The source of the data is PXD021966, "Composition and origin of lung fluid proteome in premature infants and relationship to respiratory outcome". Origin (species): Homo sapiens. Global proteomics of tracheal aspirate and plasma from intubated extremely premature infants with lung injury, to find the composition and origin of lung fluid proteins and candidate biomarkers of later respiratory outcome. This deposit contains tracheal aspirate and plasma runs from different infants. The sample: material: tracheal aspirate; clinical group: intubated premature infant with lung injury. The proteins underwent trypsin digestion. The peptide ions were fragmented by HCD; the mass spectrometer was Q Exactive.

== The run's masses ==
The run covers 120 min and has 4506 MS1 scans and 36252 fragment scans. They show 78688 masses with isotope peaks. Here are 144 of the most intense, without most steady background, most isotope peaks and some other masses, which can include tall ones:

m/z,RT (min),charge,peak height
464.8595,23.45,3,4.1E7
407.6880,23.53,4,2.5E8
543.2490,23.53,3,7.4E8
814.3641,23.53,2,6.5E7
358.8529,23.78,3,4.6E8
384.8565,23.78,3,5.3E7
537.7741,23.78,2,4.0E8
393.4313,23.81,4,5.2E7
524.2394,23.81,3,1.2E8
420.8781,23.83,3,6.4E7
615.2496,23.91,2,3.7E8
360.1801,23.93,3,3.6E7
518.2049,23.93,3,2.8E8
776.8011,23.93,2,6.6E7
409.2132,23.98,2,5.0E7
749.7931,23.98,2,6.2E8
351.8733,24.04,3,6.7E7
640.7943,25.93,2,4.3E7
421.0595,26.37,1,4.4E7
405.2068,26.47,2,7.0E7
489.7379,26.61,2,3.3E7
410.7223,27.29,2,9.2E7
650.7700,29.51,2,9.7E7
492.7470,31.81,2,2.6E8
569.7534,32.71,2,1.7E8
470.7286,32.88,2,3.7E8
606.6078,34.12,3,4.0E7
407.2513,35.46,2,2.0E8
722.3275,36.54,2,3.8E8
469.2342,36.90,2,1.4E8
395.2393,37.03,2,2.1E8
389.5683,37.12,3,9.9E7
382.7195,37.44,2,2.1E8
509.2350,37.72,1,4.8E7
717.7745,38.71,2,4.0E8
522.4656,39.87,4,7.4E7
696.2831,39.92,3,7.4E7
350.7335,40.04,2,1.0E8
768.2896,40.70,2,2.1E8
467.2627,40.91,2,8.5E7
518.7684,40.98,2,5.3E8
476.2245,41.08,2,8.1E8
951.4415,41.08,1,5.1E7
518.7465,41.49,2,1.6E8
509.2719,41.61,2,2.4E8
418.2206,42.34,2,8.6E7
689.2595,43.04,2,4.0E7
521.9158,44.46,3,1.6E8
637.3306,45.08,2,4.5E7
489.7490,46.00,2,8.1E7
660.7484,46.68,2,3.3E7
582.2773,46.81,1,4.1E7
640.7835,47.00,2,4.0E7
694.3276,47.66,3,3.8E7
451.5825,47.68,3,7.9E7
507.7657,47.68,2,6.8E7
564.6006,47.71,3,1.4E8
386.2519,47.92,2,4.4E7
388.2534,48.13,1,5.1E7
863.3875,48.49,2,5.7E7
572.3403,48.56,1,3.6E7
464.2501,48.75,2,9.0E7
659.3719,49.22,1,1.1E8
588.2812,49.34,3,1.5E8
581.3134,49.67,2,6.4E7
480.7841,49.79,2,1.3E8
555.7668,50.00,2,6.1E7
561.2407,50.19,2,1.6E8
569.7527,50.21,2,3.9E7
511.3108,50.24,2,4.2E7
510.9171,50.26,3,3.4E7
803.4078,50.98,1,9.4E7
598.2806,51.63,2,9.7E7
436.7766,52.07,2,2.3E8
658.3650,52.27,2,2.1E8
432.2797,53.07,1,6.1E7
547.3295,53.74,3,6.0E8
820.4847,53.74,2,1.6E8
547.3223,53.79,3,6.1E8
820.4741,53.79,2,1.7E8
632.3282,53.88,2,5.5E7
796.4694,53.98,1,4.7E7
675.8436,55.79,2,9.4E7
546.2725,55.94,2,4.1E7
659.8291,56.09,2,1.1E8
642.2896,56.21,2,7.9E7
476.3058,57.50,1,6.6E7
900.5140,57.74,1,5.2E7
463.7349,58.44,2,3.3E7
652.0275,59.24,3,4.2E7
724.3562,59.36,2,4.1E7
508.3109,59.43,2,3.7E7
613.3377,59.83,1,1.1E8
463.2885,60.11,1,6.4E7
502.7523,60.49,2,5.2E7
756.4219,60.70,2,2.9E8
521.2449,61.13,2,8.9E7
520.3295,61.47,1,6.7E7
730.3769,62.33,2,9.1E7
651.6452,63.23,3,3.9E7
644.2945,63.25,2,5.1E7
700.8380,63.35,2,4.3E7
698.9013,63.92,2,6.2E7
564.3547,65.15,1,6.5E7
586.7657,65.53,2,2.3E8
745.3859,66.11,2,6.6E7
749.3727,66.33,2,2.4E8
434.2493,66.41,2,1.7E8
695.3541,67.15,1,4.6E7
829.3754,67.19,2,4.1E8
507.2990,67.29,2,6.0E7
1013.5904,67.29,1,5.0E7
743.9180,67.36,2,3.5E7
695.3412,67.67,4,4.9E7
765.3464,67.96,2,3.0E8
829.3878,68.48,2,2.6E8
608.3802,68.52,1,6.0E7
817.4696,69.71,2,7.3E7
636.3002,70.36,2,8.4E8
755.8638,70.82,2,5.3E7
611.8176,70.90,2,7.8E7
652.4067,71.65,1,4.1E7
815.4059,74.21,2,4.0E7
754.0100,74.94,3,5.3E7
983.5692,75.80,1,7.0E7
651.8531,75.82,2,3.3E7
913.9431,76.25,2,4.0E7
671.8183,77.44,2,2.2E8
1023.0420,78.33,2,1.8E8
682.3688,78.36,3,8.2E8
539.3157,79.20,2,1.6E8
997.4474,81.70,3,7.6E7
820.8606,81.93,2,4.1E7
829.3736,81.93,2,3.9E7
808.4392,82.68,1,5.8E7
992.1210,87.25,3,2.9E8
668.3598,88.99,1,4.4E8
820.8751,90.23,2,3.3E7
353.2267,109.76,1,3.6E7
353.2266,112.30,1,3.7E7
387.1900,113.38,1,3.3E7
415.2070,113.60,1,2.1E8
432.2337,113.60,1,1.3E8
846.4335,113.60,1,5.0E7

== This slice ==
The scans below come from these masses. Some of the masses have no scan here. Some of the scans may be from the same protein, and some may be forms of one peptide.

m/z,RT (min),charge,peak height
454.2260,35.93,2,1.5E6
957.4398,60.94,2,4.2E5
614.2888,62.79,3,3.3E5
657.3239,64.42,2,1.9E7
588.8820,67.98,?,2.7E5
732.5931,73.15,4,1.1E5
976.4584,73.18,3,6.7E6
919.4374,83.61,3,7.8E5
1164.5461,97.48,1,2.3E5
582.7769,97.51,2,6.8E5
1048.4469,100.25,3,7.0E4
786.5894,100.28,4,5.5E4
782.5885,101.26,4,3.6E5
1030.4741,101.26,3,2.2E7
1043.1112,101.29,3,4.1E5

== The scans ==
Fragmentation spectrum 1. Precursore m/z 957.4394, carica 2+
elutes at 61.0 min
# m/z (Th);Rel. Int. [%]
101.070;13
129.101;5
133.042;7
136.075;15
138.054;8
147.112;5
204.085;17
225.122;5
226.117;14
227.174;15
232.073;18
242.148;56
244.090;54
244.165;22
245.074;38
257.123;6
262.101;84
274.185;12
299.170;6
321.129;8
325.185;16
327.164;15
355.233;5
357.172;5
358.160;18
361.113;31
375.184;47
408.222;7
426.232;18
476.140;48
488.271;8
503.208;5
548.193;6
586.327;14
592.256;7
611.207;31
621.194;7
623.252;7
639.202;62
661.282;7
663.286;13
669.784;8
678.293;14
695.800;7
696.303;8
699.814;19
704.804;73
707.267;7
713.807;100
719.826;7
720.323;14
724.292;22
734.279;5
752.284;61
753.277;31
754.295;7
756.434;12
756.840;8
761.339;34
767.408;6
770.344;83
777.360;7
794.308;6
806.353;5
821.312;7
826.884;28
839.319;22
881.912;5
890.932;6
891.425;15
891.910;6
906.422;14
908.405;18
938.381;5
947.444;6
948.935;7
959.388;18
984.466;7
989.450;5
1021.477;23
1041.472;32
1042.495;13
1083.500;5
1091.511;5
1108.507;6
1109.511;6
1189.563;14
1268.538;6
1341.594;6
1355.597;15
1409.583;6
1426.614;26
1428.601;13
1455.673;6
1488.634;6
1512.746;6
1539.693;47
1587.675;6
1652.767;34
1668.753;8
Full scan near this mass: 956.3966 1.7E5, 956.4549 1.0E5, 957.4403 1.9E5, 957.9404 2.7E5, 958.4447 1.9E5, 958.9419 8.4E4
Leading candidate: TPGAVNAC[Carbamidomethyl]HLSC[Carbamidomethyl]SALLQD
Conf.: 99%
From: Lysozyme C (LYZ, P61626)
Assignments: 262.10 y2 | 375.18 y3 | 488.27 y4 | 806.35 y7 | 1488.63 y13 | 327.16 b4 | 426.23 b5 | 908.41 b9 | 1021.48 b10 | 1108.51 b11 | 1268.54 b12 | 1355.60 b13 | 678.29 b13++ | 1426.61 b14 | 713.81 b14++ | 1539.69 b15 | 770.34 b15++ | 1652.77 b16 | 826.88 b16++ | 890.93 b17++ | 244.09 y2-H2O | 245.07 y2-NH3 | 357.17 y3-H2O | 358.16 y3-NH3 | 989.45 y9-NH3 | 408.22 b5-H2O | 1091.51 b11-NH3 | 669.78 b13-NH3++ | 1409.58 b14-NH3 | 704.80 b14-H2O++ | 761.34 b15-H2O++ | 881.91 b17-H2O++ | 299.17 a4 | 948.94 parent-NH3++ | 226.12 internal PGA | 227.17 internal LL | 232.07 internal AC[Carbamidomethyl] | 242.15 internal LQ | 325.19 internal PGAV | 355.23 internal LLQ | 101.07 imm. Q | 133.04 imm. C(cam) | 1109.51 b11 isotope

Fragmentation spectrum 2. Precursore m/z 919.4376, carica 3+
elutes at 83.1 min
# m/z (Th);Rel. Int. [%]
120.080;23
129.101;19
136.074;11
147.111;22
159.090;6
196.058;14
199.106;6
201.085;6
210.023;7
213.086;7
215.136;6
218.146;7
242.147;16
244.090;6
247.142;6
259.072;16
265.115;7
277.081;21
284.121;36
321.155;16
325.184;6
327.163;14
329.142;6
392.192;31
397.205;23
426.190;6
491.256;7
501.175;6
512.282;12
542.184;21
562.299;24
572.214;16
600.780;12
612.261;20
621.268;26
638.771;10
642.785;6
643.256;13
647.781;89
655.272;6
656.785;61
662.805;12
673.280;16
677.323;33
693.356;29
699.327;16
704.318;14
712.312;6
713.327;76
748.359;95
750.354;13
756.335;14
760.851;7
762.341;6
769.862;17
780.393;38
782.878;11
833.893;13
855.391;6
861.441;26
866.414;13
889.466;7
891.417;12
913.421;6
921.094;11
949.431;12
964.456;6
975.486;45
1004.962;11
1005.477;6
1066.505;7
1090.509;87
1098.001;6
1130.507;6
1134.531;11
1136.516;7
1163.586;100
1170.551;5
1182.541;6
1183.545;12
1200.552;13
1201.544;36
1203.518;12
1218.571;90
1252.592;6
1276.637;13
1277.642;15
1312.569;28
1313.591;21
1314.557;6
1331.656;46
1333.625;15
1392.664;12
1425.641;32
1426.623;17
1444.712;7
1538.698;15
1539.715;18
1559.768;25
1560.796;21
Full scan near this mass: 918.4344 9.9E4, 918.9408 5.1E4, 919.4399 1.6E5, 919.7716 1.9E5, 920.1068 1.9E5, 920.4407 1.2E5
Leading candidate: TPGAVNACHLSCSALLQDNIADAVACAK
Conf.: 99%
From: Lysozyme C (LYZ, P61626)
Assignments: 147.11 y1 | 218.15 y2 | 321.16 y3 | 392.19 y4 | 491.26 y5 | 562.30 y6 | 677.32 y7 | 748.36 y8 | 861.44 y9 | 975.49 y10 | 1090.51 y11 | 1218.57 y12 | 1331.66 y13 | 199.11 b2 | 327.16 b4 | 426.19 b9++ | 964.46 b10 | 621.27 b13++ | 1312.57 b14 | 656.79 b14++ | 1425.64 b15 | 713.33 b15++ | 769.86 b16++ | 833.89 b17++ | 891.42 b18++ | 1004.96 b20++ | 1098.00 b22++ | 129.10 y1-H2O | 1200.55 y12-H2O | 1201.54 y12-NH3 | 600.78 y12-H2O++ | 612.26 b13-H2O++ | 647.78 b14-H2O++ | 704.32 b15-H2O++ | 913.42 parent-H2O+++ | 242.15 internal LQ | 244.09 internal QD | 325.18 internal PGAV

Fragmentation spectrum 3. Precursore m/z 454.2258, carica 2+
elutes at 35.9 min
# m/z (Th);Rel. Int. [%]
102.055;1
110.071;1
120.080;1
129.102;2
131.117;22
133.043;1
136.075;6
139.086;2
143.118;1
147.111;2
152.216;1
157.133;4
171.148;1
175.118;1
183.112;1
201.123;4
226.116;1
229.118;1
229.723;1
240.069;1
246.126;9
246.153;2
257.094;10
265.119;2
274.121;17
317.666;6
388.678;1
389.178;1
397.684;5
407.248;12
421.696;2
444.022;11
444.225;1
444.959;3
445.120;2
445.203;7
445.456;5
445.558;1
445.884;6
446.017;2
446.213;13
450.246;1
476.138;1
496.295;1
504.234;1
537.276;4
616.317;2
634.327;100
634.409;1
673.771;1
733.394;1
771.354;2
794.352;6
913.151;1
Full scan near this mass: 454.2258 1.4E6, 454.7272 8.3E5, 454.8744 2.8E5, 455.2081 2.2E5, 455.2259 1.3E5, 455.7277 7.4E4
Leading candidate: IC[Carbamidomethyl]PSFQR
Conf.: 99%
From: Uteroglobin (SCGB1A1, P11684)
Assignments: 175.12 y1 | 450.25 y3 | 537.28 y4 | 634.33 y5 | 317.67 y5++ | 794.35 y6 | 397.68 y6++ | 274.12 b2 | 616.32 y5-H2O | 388.68 y6-H2O++ | 246.13 a2 | 120.08 imm. F | 133.04 imm. C(cam)

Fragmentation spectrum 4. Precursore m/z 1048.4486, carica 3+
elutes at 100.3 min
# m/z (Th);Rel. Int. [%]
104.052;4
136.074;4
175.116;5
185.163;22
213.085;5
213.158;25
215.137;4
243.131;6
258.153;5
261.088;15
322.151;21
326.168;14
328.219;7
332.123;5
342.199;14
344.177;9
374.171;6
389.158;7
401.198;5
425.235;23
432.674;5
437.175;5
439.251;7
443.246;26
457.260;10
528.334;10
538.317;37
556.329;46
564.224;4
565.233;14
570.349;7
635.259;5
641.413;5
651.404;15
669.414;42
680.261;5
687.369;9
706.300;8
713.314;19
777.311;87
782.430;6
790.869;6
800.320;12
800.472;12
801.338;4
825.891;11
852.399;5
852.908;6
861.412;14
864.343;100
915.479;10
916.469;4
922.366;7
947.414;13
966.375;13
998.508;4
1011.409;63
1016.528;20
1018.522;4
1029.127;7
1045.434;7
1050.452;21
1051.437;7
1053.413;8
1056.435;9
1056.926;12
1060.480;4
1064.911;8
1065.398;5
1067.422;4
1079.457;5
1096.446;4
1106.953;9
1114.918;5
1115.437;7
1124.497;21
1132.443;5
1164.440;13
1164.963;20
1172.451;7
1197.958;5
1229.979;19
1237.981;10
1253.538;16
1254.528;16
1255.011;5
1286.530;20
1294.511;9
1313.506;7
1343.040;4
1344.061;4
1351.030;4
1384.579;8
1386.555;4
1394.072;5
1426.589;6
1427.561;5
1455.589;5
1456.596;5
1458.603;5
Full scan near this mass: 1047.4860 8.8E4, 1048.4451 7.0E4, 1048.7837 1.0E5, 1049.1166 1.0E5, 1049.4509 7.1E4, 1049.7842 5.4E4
Leading candidate: VIETLLMDTPSSYEAAMELFSPDQDM[Oxidation]R and a calcium ion in place of two protons (+37.947 Da), position not fixed by the fragments
Conf.: 90%
From: Uteroglobin (SCGB1A1, P11684)
Assignments: 175.12 y1 | 322.15 y2 | 437.18 y3 | 565.23 y4 | 680.26 y5 | 777.31 y6 | 389.16 y6++ | 864.34 y7 | 432.67 y7++ | 1011.41 y8 | 1124.50 y9 | 1253.54 y10 | 1384.58 y11 | 1455.59 y12 | 1114.92 y19++ | 1172.45 y20++ | 1237.98 y21++ | 1294.51 y22++ | 1351.03 y23++ | 213.16 b2 | 342.20 b3 | 443.25 b4 | 556.33 b5 | 669.41 b6 | 915.48 b8 | 1016.53 b9 | 258.15 y2-CH4SO | 332.12 y5-NH3++ | 713.31 y6-CH4SO | 947.41 y8-CH4SO | 425.24 b4-H2O | 538.32 b5-H2O | 651.40 b6-H2O | 782.43 b7-H2O | 998.51 b9-H2O | 185.16 a2 | 528.33 a5 | 641.41 a6 | 213.09 internal PD | 215.14 internal TL | 243.13 internal IE | 261.09 internal ME | 326.17 internal IET-H2O | 328.22 internal TLL | 344.18 internal IET | 374.17 internal MEL | 457.26 internal IETL | 104.05 imm. M | 136.07 imm. Y | 1456.60 y12 isotope

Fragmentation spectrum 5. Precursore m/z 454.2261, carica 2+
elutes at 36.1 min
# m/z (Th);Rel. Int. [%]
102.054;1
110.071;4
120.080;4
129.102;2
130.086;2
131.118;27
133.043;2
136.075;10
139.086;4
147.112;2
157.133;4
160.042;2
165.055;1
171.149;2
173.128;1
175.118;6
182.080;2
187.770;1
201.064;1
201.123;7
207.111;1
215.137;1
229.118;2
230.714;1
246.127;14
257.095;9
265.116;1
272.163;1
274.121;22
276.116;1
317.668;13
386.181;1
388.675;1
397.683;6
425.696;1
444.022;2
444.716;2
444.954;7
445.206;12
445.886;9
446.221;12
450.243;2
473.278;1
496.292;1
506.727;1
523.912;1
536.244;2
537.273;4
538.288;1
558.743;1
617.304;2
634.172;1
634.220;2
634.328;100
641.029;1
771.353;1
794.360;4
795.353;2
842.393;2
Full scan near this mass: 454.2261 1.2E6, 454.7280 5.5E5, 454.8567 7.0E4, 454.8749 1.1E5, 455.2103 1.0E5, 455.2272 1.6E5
The same precursor as scan 3 and at about the same time. Recurring here: scan 3's b2, y1, y3, y4, y5, y5++, y6 and y6++.
Leading candidate: IC[Carbamidomethyl]PSFQR
Conf.: 98%
From: Uteroglobin (SCGB1A1, P11684)
Assignments: 175.12 y1 | 450.24 y3 | 537.27 y4 | 634.33 y5 | 317.67 y5++ | 794.36 y6 | 397.68 y6++ | 274.12 b2 | 617.30 y5-NH3 | 388.68 y6-H2O++ | 246.13 a2 | 120.08 imm. F | 133.04 imm. C(cam)

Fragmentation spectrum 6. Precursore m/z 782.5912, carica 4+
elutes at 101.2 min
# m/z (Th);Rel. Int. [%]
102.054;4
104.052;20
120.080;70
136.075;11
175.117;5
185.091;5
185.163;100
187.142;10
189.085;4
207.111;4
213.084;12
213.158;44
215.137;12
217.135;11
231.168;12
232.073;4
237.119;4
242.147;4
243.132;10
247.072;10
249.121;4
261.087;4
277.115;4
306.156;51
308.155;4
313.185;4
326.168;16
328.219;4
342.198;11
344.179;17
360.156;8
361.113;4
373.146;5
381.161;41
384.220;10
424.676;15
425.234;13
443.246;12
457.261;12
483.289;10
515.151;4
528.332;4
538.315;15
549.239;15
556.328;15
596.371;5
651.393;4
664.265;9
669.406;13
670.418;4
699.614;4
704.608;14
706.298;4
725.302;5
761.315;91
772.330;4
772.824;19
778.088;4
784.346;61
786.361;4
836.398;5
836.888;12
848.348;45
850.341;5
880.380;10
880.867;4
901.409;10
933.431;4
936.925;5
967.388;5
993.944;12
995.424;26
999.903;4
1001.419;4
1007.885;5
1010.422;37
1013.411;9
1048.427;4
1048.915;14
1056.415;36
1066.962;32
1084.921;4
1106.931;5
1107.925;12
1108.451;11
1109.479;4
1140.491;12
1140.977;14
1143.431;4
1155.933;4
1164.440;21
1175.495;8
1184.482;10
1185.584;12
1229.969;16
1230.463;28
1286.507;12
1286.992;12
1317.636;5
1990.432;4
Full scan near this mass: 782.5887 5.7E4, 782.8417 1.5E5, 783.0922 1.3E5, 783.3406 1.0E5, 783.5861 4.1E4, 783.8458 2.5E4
Compared with scan 4, the neutral mass is about 15.99 Da lighter. The peaks in common include that scan's b2, b3, b4, b5, b6 and y1. Shifted by that mass, divided by the ion's charge: scan 4's y2 to 306.16, y4 to 549.24, y5 to 664.27, y6 to 761.32, y6++ to 381.16.
Leading candidate: VIETLLMDTPSSYEAAMELFSPDQDMR + a calcium ion in place of two protons (+37.947 Da) (site open)
Conf.: 90%
From: Uteroglobin (SCGB1A1, P11684)
Assignments: 175.12 y1 | 306.16 y2 | 549.24 y4 | 664.27 y5 | 761.32 y6 | 381.16 y6++ | 848.35 y7 | 424.68 y7++ | 995.42 y8 | 1007.89 y17++ | 1056.42 y18++ | 1106.93 y19++ | 1164.44 y20++ | 1229.97 y21++ | 1286.51 y22++ | 213.16 b2 | 342.20 b3 | 443.25 b4 | 556.33 b5 | 669.41 b6 | 1155.93 y20-NH3++ | 425.23 b4-H2O | 538.32 b5-H2O | 651.39 b6-H2O | 185.16 a2 | 528.33 a5 | 778.09 parent-H2O++++ | 185.09 internal PS | 187.14 internal TL-CO | 213.08 internal PD | 215.14 internal TL | 243.13 internal IE | 247.07 internal MD | 261.09 internal ME | 326.17 internal IET-H2O | 328.22 internal TLL | 344.18 internal IET | 360.16 internal LMD | 457.26 internal IETL | 102.05 imm. E | 104.05 imm. M | 120.08 imm. F | 136.08 imm. Y | 1230.46 y21++ isotope

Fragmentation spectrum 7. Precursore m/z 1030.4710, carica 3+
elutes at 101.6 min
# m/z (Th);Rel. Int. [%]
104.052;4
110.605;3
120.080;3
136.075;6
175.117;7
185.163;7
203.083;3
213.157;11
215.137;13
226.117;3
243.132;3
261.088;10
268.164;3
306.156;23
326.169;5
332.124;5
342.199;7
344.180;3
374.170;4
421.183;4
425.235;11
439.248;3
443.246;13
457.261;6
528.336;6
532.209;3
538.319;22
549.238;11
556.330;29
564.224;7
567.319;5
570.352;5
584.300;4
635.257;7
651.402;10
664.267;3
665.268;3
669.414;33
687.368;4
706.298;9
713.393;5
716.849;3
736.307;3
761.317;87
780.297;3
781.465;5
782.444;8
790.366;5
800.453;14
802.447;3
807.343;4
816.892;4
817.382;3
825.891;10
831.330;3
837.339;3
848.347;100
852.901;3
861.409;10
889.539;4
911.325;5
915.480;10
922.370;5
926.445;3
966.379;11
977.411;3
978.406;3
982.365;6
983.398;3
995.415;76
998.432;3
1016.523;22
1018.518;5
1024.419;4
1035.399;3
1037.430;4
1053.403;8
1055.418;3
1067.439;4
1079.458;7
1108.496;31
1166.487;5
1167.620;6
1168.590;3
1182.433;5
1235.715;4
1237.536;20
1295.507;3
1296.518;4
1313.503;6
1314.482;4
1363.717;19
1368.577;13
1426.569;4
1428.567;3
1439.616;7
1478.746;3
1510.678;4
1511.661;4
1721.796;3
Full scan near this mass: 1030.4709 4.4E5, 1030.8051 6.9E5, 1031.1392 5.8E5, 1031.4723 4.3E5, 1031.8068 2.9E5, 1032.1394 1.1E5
Relative to scan 6, this peptide measures about 37.94 Da lighter. Recurring here: scan 6's b6, y1, y2, y4, y5, y6, y7 and y8. Shifted by that mass, divided by the ion's charge: that scan's y18++ to 1037.43.
Leading candidate: VIETLLMDTPSSYEAAMELFSPDQDMR
Conf.: 99%
From: Uteroglobin (SCGB1A1, P11684)
Assignments: 175.12 y1 | 306.16 y2 | 421.18 y3 | 549.24 y4 | 664.27 y5 | 761.32 y6 | 848.35 y7 | 995.42 y8 | 1108.50 y9 | 1237.54 y10 | 1368.58 y11 | 1439.62 y12 | 1037.43 y18++ | 213.16 b2 | 342.20 b3 | 443.25 b4 | 556.33 b5 | 669.41 b6 | 800.45 b7 | 915.48 b8 | 1016.52 b9 | 532.21 y4-NH3 | 831.33 y7-NH3 | 977.41 y8-H2O | 1079.46 y19-NH3++ | 425.24 b4-H2O | 538.32 b5-H2O | 651.40 b6-H2O | 782.44 b7-H2O | 185.16 a2 | 528.34 a5 | 203.08 internal AM | 215.14 internal TL | 243.13 internal IE | 261.09 internal ME | 326.17 internal IET-H2O | 332.12 internal AME | 344.18 internal IET | 374.17 internal MEL | 457.26 internal IETL | 564.22 internal PSSYE | 635.26 internal PSSYEA | 104.05 imm. M | 120.08 imm. F | 136.08 imm. Y | 978.41 y8-H2O isotope

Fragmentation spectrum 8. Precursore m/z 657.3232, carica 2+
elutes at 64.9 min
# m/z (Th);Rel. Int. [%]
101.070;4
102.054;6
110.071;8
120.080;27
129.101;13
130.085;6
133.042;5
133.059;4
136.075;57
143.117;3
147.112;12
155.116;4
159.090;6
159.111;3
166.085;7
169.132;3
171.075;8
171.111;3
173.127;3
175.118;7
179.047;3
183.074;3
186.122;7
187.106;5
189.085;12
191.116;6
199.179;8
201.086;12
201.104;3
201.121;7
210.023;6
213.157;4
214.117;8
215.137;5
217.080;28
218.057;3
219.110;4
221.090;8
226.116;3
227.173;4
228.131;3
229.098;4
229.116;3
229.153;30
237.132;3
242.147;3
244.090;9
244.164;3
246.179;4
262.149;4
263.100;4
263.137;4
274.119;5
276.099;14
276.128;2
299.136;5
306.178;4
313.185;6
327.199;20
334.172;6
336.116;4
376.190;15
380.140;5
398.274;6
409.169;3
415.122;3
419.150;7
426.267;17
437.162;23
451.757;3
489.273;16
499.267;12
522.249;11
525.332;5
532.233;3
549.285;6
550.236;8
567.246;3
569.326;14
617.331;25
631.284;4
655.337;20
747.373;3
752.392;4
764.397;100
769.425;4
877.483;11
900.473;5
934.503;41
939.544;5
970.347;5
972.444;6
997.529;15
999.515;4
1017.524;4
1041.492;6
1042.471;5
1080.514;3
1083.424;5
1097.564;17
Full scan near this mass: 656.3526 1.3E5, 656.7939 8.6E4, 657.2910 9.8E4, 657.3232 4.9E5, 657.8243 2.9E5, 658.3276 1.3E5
Leading candidate: TDYGIFQINSR
Conf.: 99%
From: Lysozyme C (LYZ, P61626)
Assignments: 175.12 y1 | 262.15 y2 | 376.19 y3 | 489.27 y4 | 617.33 y5 | 764.40 y6 | 877.48 y7 | 934.50 y8 | 1097.56 y9 | 549.29 y9++ | 217.08 b2 | 380.14 b3 | 437.16 b4 | 747.37 y6-NH3 | 419.15 b4-H2O | 532.23 b5-H2O | 189.09 a2 | 409.17 a4 | 143.12 internal GI-CO | 171.11 internal GI | 221.09 internal YG | 228.13 internal IN | 242.15 internal QI | 334.17 internal YGI | 336.12 internal DYG | 101.07 imm. Q | 120.08 imm. F | 136.08 imm. Y

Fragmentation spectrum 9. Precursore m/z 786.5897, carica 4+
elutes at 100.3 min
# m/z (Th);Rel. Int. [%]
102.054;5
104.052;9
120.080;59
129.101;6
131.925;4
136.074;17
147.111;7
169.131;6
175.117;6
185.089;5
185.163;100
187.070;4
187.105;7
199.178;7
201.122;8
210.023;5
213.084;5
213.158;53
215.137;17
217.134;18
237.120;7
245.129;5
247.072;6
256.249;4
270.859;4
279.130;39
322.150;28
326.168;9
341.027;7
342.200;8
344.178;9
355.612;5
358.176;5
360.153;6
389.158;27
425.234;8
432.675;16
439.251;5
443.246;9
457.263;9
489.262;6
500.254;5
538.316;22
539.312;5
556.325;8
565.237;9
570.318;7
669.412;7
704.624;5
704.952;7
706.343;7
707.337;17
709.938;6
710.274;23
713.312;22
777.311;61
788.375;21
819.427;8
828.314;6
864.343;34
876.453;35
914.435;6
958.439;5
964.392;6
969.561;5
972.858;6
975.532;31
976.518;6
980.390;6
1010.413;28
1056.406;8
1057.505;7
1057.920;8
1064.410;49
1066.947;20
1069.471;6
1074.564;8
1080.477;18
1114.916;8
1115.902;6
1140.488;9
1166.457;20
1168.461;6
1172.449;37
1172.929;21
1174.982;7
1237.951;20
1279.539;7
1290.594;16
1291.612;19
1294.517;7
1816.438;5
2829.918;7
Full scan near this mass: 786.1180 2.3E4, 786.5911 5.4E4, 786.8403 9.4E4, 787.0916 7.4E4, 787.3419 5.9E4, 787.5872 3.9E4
Leading candidate: VIETLLMDTPSSYEAAMELFSPDQDM[Oxidation]R with a calcium ion in place of two protons (+37.947 Da) (unlocalised)
Conf.: 40%
Alternatives: anything else 60%
From: Uteroglobin (SCGB1A1, P11684), if the peptide is right
Assignments: 175.12 y1 | 322.15 y2 | 565.24 y4 | 777.31 y6 | 389.16 y6++ | 864.34 y7 | 432.68 y7++ | 1064.41 y18++ | 1172.45 y20++ | 1237.95 y21++ | 1294.52 y22++ | 213.16 b2 | 342.20 b3 | 443.25 b4 | 556.33 b5 | 669.41 b6 | 713.31 y6-CH4SO | 425.23 b4-H2O | 538.32 b5-H2O | 185.16 a2 | 185.09 internal PS | 213.08 internal PD | 215.14 internal TL | 217.13 internal LM-CO | 245.13 internal LM | 247.07 internal MD | 326.17 internal IET-H2O | 344.18 internal IET | 360.15 internal LMD | 457.26 internal IETL | 102.05 imm. E | 104.05 imm. M | 120.08 imm. F | 136.07 imm. Y

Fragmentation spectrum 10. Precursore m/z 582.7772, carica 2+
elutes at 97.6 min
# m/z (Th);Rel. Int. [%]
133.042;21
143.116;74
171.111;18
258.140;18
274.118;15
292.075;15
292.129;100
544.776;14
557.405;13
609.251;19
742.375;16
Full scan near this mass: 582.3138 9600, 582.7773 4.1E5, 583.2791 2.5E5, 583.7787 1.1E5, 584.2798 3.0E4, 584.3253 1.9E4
Leading candidate: GISLANWMC[Carbamidomethyl]L
Conf.: 99%
From: Lysozyme C (LYZ, P61626)
Assignments: 292.13 y2 | 609.25 y4 | 171.11 b2 | 258.14 b3 | 742.38 b7 | 274.12 y2-H2O | 143.12 a2 | 292.08 internal MC[Carbamidomethyl] | 133.04 imm. C(cam)

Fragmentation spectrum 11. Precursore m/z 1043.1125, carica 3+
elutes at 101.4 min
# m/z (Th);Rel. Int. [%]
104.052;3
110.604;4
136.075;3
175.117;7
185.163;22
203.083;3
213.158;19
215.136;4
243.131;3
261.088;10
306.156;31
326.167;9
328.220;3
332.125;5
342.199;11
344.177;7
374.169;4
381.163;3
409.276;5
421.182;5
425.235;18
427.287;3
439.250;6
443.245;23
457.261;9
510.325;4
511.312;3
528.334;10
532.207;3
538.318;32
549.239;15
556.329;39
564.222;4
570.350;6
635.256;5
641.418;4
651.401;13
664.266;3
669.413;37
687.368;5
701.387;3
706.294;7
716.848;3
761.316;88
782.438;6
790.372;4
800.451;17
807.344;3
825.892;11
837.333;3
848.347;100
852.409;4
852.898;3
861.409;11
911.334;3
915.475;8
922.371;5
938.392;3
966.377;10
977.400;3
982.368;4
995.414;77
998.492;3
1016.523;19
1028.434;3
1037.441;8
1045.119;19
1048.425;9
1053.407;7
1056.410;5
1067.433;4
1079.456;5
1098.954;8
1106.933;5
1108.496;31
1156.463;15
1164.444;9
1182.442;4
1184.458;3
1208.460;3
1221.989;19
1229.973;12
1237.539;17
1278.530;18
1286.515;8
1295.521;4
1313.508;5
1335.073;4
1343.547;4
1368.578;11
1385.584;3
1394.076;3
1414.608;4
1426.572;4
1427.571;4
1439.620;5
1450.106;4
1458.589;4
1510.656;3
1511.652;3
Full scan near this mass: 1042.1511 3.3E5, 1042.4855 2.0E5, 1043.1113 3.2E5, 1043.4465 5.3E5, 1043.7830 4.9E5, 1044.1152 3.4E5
The same neutral mass as scan 6, in a different charge state and at about the same time. Shared peaks include scan 6's y6++, y7, y8, y18++, y19++, y20++, y21++ and y22++.
Leading candidate: VIETLLMDTPSSYEAAMELFSPDQDMR with a calcium ion in place of two protons (+37.947 Da) (unlocalised)
Conf.: 90%
From: Uteroglobin (SCGB1A1, P11684)
Assignments: 175.12 y1 | 306.16 y2 | 421.18 y3 | 549.24 y4 | 664.27 y5 | 761.32 y6 | 381.16 y6++ | 848.35 y7 | 995.41 y8 | 1108.50 y9 | 1237.54 y10 | 1368.58 y11 | 1439.62 y12 | 1510.66 y13 | 1056.41 y18++ | 1106.93 y19++ | 1164.44 y20++ | 1229.97 y21++ | 1286.52 y22++ | 213.16 b2 | 342.20 b3 | 443.25 b4 | 556.33 b5 | 669.41 b6 | 800.45 b7 | 915.48 b8 | 1016.52 b9 | 977.40 y8-H2O | 425.24 b4-H2O | 538.32 b5-H2O | 651.40 b6-H2O | 782.44 b7-H2O | 185.16 a2 | 528.33 a5 | 641.42 a6 | 1037.44 parent-NH3+++ | 203.08 internal AM | 215.14 internal TL | 243.13 internal IE | 261.09 internal ME | 326.17 internal IET-H2O | 328.22 internal TLL | 332.13 internal AME | 344.18 internal IET | 374.17 internal MEL | 457.26 internal IETL | 104.05 imm. M | 136.08 imm. Y | 1511.65 y13 isotope

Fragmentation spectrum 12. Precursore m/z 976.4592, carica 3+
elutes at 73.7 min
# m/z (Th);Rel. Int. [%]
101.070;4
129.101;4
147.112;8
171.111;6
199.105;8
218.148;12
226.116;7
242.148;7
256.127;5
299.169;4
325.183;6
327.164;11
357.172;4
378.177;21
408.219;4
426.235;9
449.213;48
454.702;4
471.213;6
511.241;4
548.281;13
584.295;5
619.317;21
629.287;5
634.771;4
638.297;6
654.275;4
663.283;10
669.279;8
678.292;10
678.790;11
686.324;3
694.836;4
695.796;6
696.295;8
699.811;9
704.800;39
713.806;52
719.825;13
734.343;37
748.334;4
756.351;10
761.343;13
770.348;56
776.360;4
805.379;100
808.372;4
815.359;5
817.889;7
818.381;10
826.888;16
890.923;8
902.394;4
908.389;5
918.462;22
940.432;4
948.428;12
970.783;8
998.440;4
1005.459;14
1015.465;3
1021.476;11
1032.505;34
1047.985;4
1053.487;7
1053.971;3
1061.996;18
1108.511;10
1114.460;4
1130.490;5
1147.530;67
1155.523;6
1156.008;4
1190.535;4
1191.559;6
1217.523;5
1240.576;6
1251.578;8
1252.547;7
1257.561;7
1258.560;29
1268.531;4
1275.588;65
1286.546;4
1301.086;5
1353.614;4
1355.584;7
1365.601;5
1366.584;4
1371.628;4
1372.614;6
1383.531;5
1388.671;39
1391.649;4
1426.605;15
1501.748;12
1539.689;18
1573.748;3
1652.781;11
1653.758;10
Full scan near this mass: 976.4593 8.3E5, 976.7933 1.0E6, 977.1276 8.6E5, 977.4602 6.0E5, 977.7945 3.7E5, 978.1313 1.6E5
Compared with scan 2, this peptide measures about 171.06 Da heavier. Recurring here: that scan's b2, b4, y1 and y2. Moved by the same mass: that scan's y9 to 1032.51 (y10 here).
Leading candidate: TPGAVNAC[Carbamidomethyl]HLSC[Carbamidomethyl]SALLQDNIADAVAC[Carbamidomethyl]AK
Conf.: 99%
From: Lysozyme C (LYZ, P61626)
Assignments: 147.11 y1 | 218.15 y2 | 378.18 y3 | 449.21 y4 | 548.28 y5 | 619.32 y6 | 734.34 y7 | 805.38 y8 | 918.46 y9 | 1032.51 y10 | 1147.53 y11 | 1275.59 y12 | 638.30 y12++ | 1388.67 y13 | 694.84 y13++ | 1501.75 y14 | 1251.58 y23++ | 199.11 b2 | 256.13 b3 | 327.16 b4 | 426.24 b5 | 908.39 b9 | 454.70 b9++ | 1021.48 b10 | 511.24 b10++ | 1108.51 b11 | 1268.53 b12 | 634.77 b12++ | 678.29 b13++ | 1426.61 b14 | 713.81 b14++ | 1539.69 b15 | 770.35 b15++ | 1652.78 b16 | 826.89 b16++ | 890.92 b17++ | 948.43 b18++ | 1005.46 b19++ | 1062.00 b20++ | 1190.54 b23++ | 129.10 y1-H2O | 1258.56 y12-NH3 | 629.29 y12-H2O++ | 686.32 y13-NH3++ | 408.22 b5-H2O | 669.28 b13-H2O++ | 704.80 b14-H2O++ | 761.34 b15-H2O++ | 817.89 b16-H2O++ | 818.38 b16-NH3++ | 1053.49 b20-NH3++ | 171.11 a2 | 299.17 a4 | 970.78 parent-NH3+++ | 226.12 internal PGA | 242.15 internal LQ | 325.18 internal PGAV | 357.17 internal LQD | 471.21 internal LQDN | 101.07 imm. Q | 678.79 b13++ isotope

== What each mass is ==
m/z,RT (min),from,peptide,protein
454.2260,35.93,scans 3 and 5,IC[Carbamidomethyl]PSFQR,SCGB1A1
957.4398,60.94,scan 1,TPGAVNAC[Carbamidomethyl]HLSC[Carbamidomethyl]SALLQD,LYZ
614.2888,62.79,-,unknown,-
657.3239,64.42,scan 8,TDYGIFQINSR,LYZ
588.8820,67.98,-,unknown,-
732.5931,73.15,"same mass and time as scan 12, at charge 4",TPGAVNAC[Carbamidomethyl]HLSC[Carbamidomethyl]SALLQDNIADAVAC[Carbamidomethyl]AK,LYZ
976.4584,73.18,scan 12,TPGAVNAC[Carbamidomethyl]HLSC[Carbamidomethyl]SALLQDNIADAVAC[Carbamidomethyl]AK,LYZ
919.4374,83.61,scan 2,TPGAVNACHLSCSALLQDNIADAVACAK,LYZ
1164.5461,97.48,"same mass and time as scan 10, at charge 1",GISLANWMC[Carbamidomethyl]L,LYZ
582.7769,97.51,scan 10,GISLANWMC[Carbamidomethyl]L,LYZ
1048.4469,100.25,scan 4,VIETLLMDTPSSYEAAMELFSPDQDM[Oxidation]R with a calcium ion in place of two protons (+37.947 Da) (unlocalised),SCGB1A1
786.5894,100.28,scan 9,VIETLLMDTPSSYEAAMELFSPDQDM[Oxidation]R with a calcium ion in place of two protons (+37.947 Da) (unlocalised) (only a guess),"SCGB1A1, if the peptide is right"
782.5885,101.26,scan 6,VIETLLMDTPSSYEAAMELFSPDQDMR with a calcium ion in place of two protons (+37.947 Da); the site is not settled,SCGB1A1
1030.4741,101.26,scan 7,VIETLLMDTPSSYEAAMELFSPDQDMR,SCGB1A1
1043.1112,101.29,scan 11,VIETLLMDTPSSYEAAMELFSPDQDMR with a calcium ion in place of two protons (+37.947 Da) (unlocalised),SCGB1A1

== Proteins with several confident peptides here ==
- Scans 1, 2, 8, 10 and 12: 4 peptides of Lysozyme C (LYZ, P61626). These scans cover residues 40-49, 70-80 and 88-115 of its 148 residues.
- Scans 3, 4, 5, 6, 7 and 11: 2 peptides of Uteroglobin (SCGB1A1, P11684). These scans cover residues 23-56 of its 91 residues. Scan 9 may belong here too.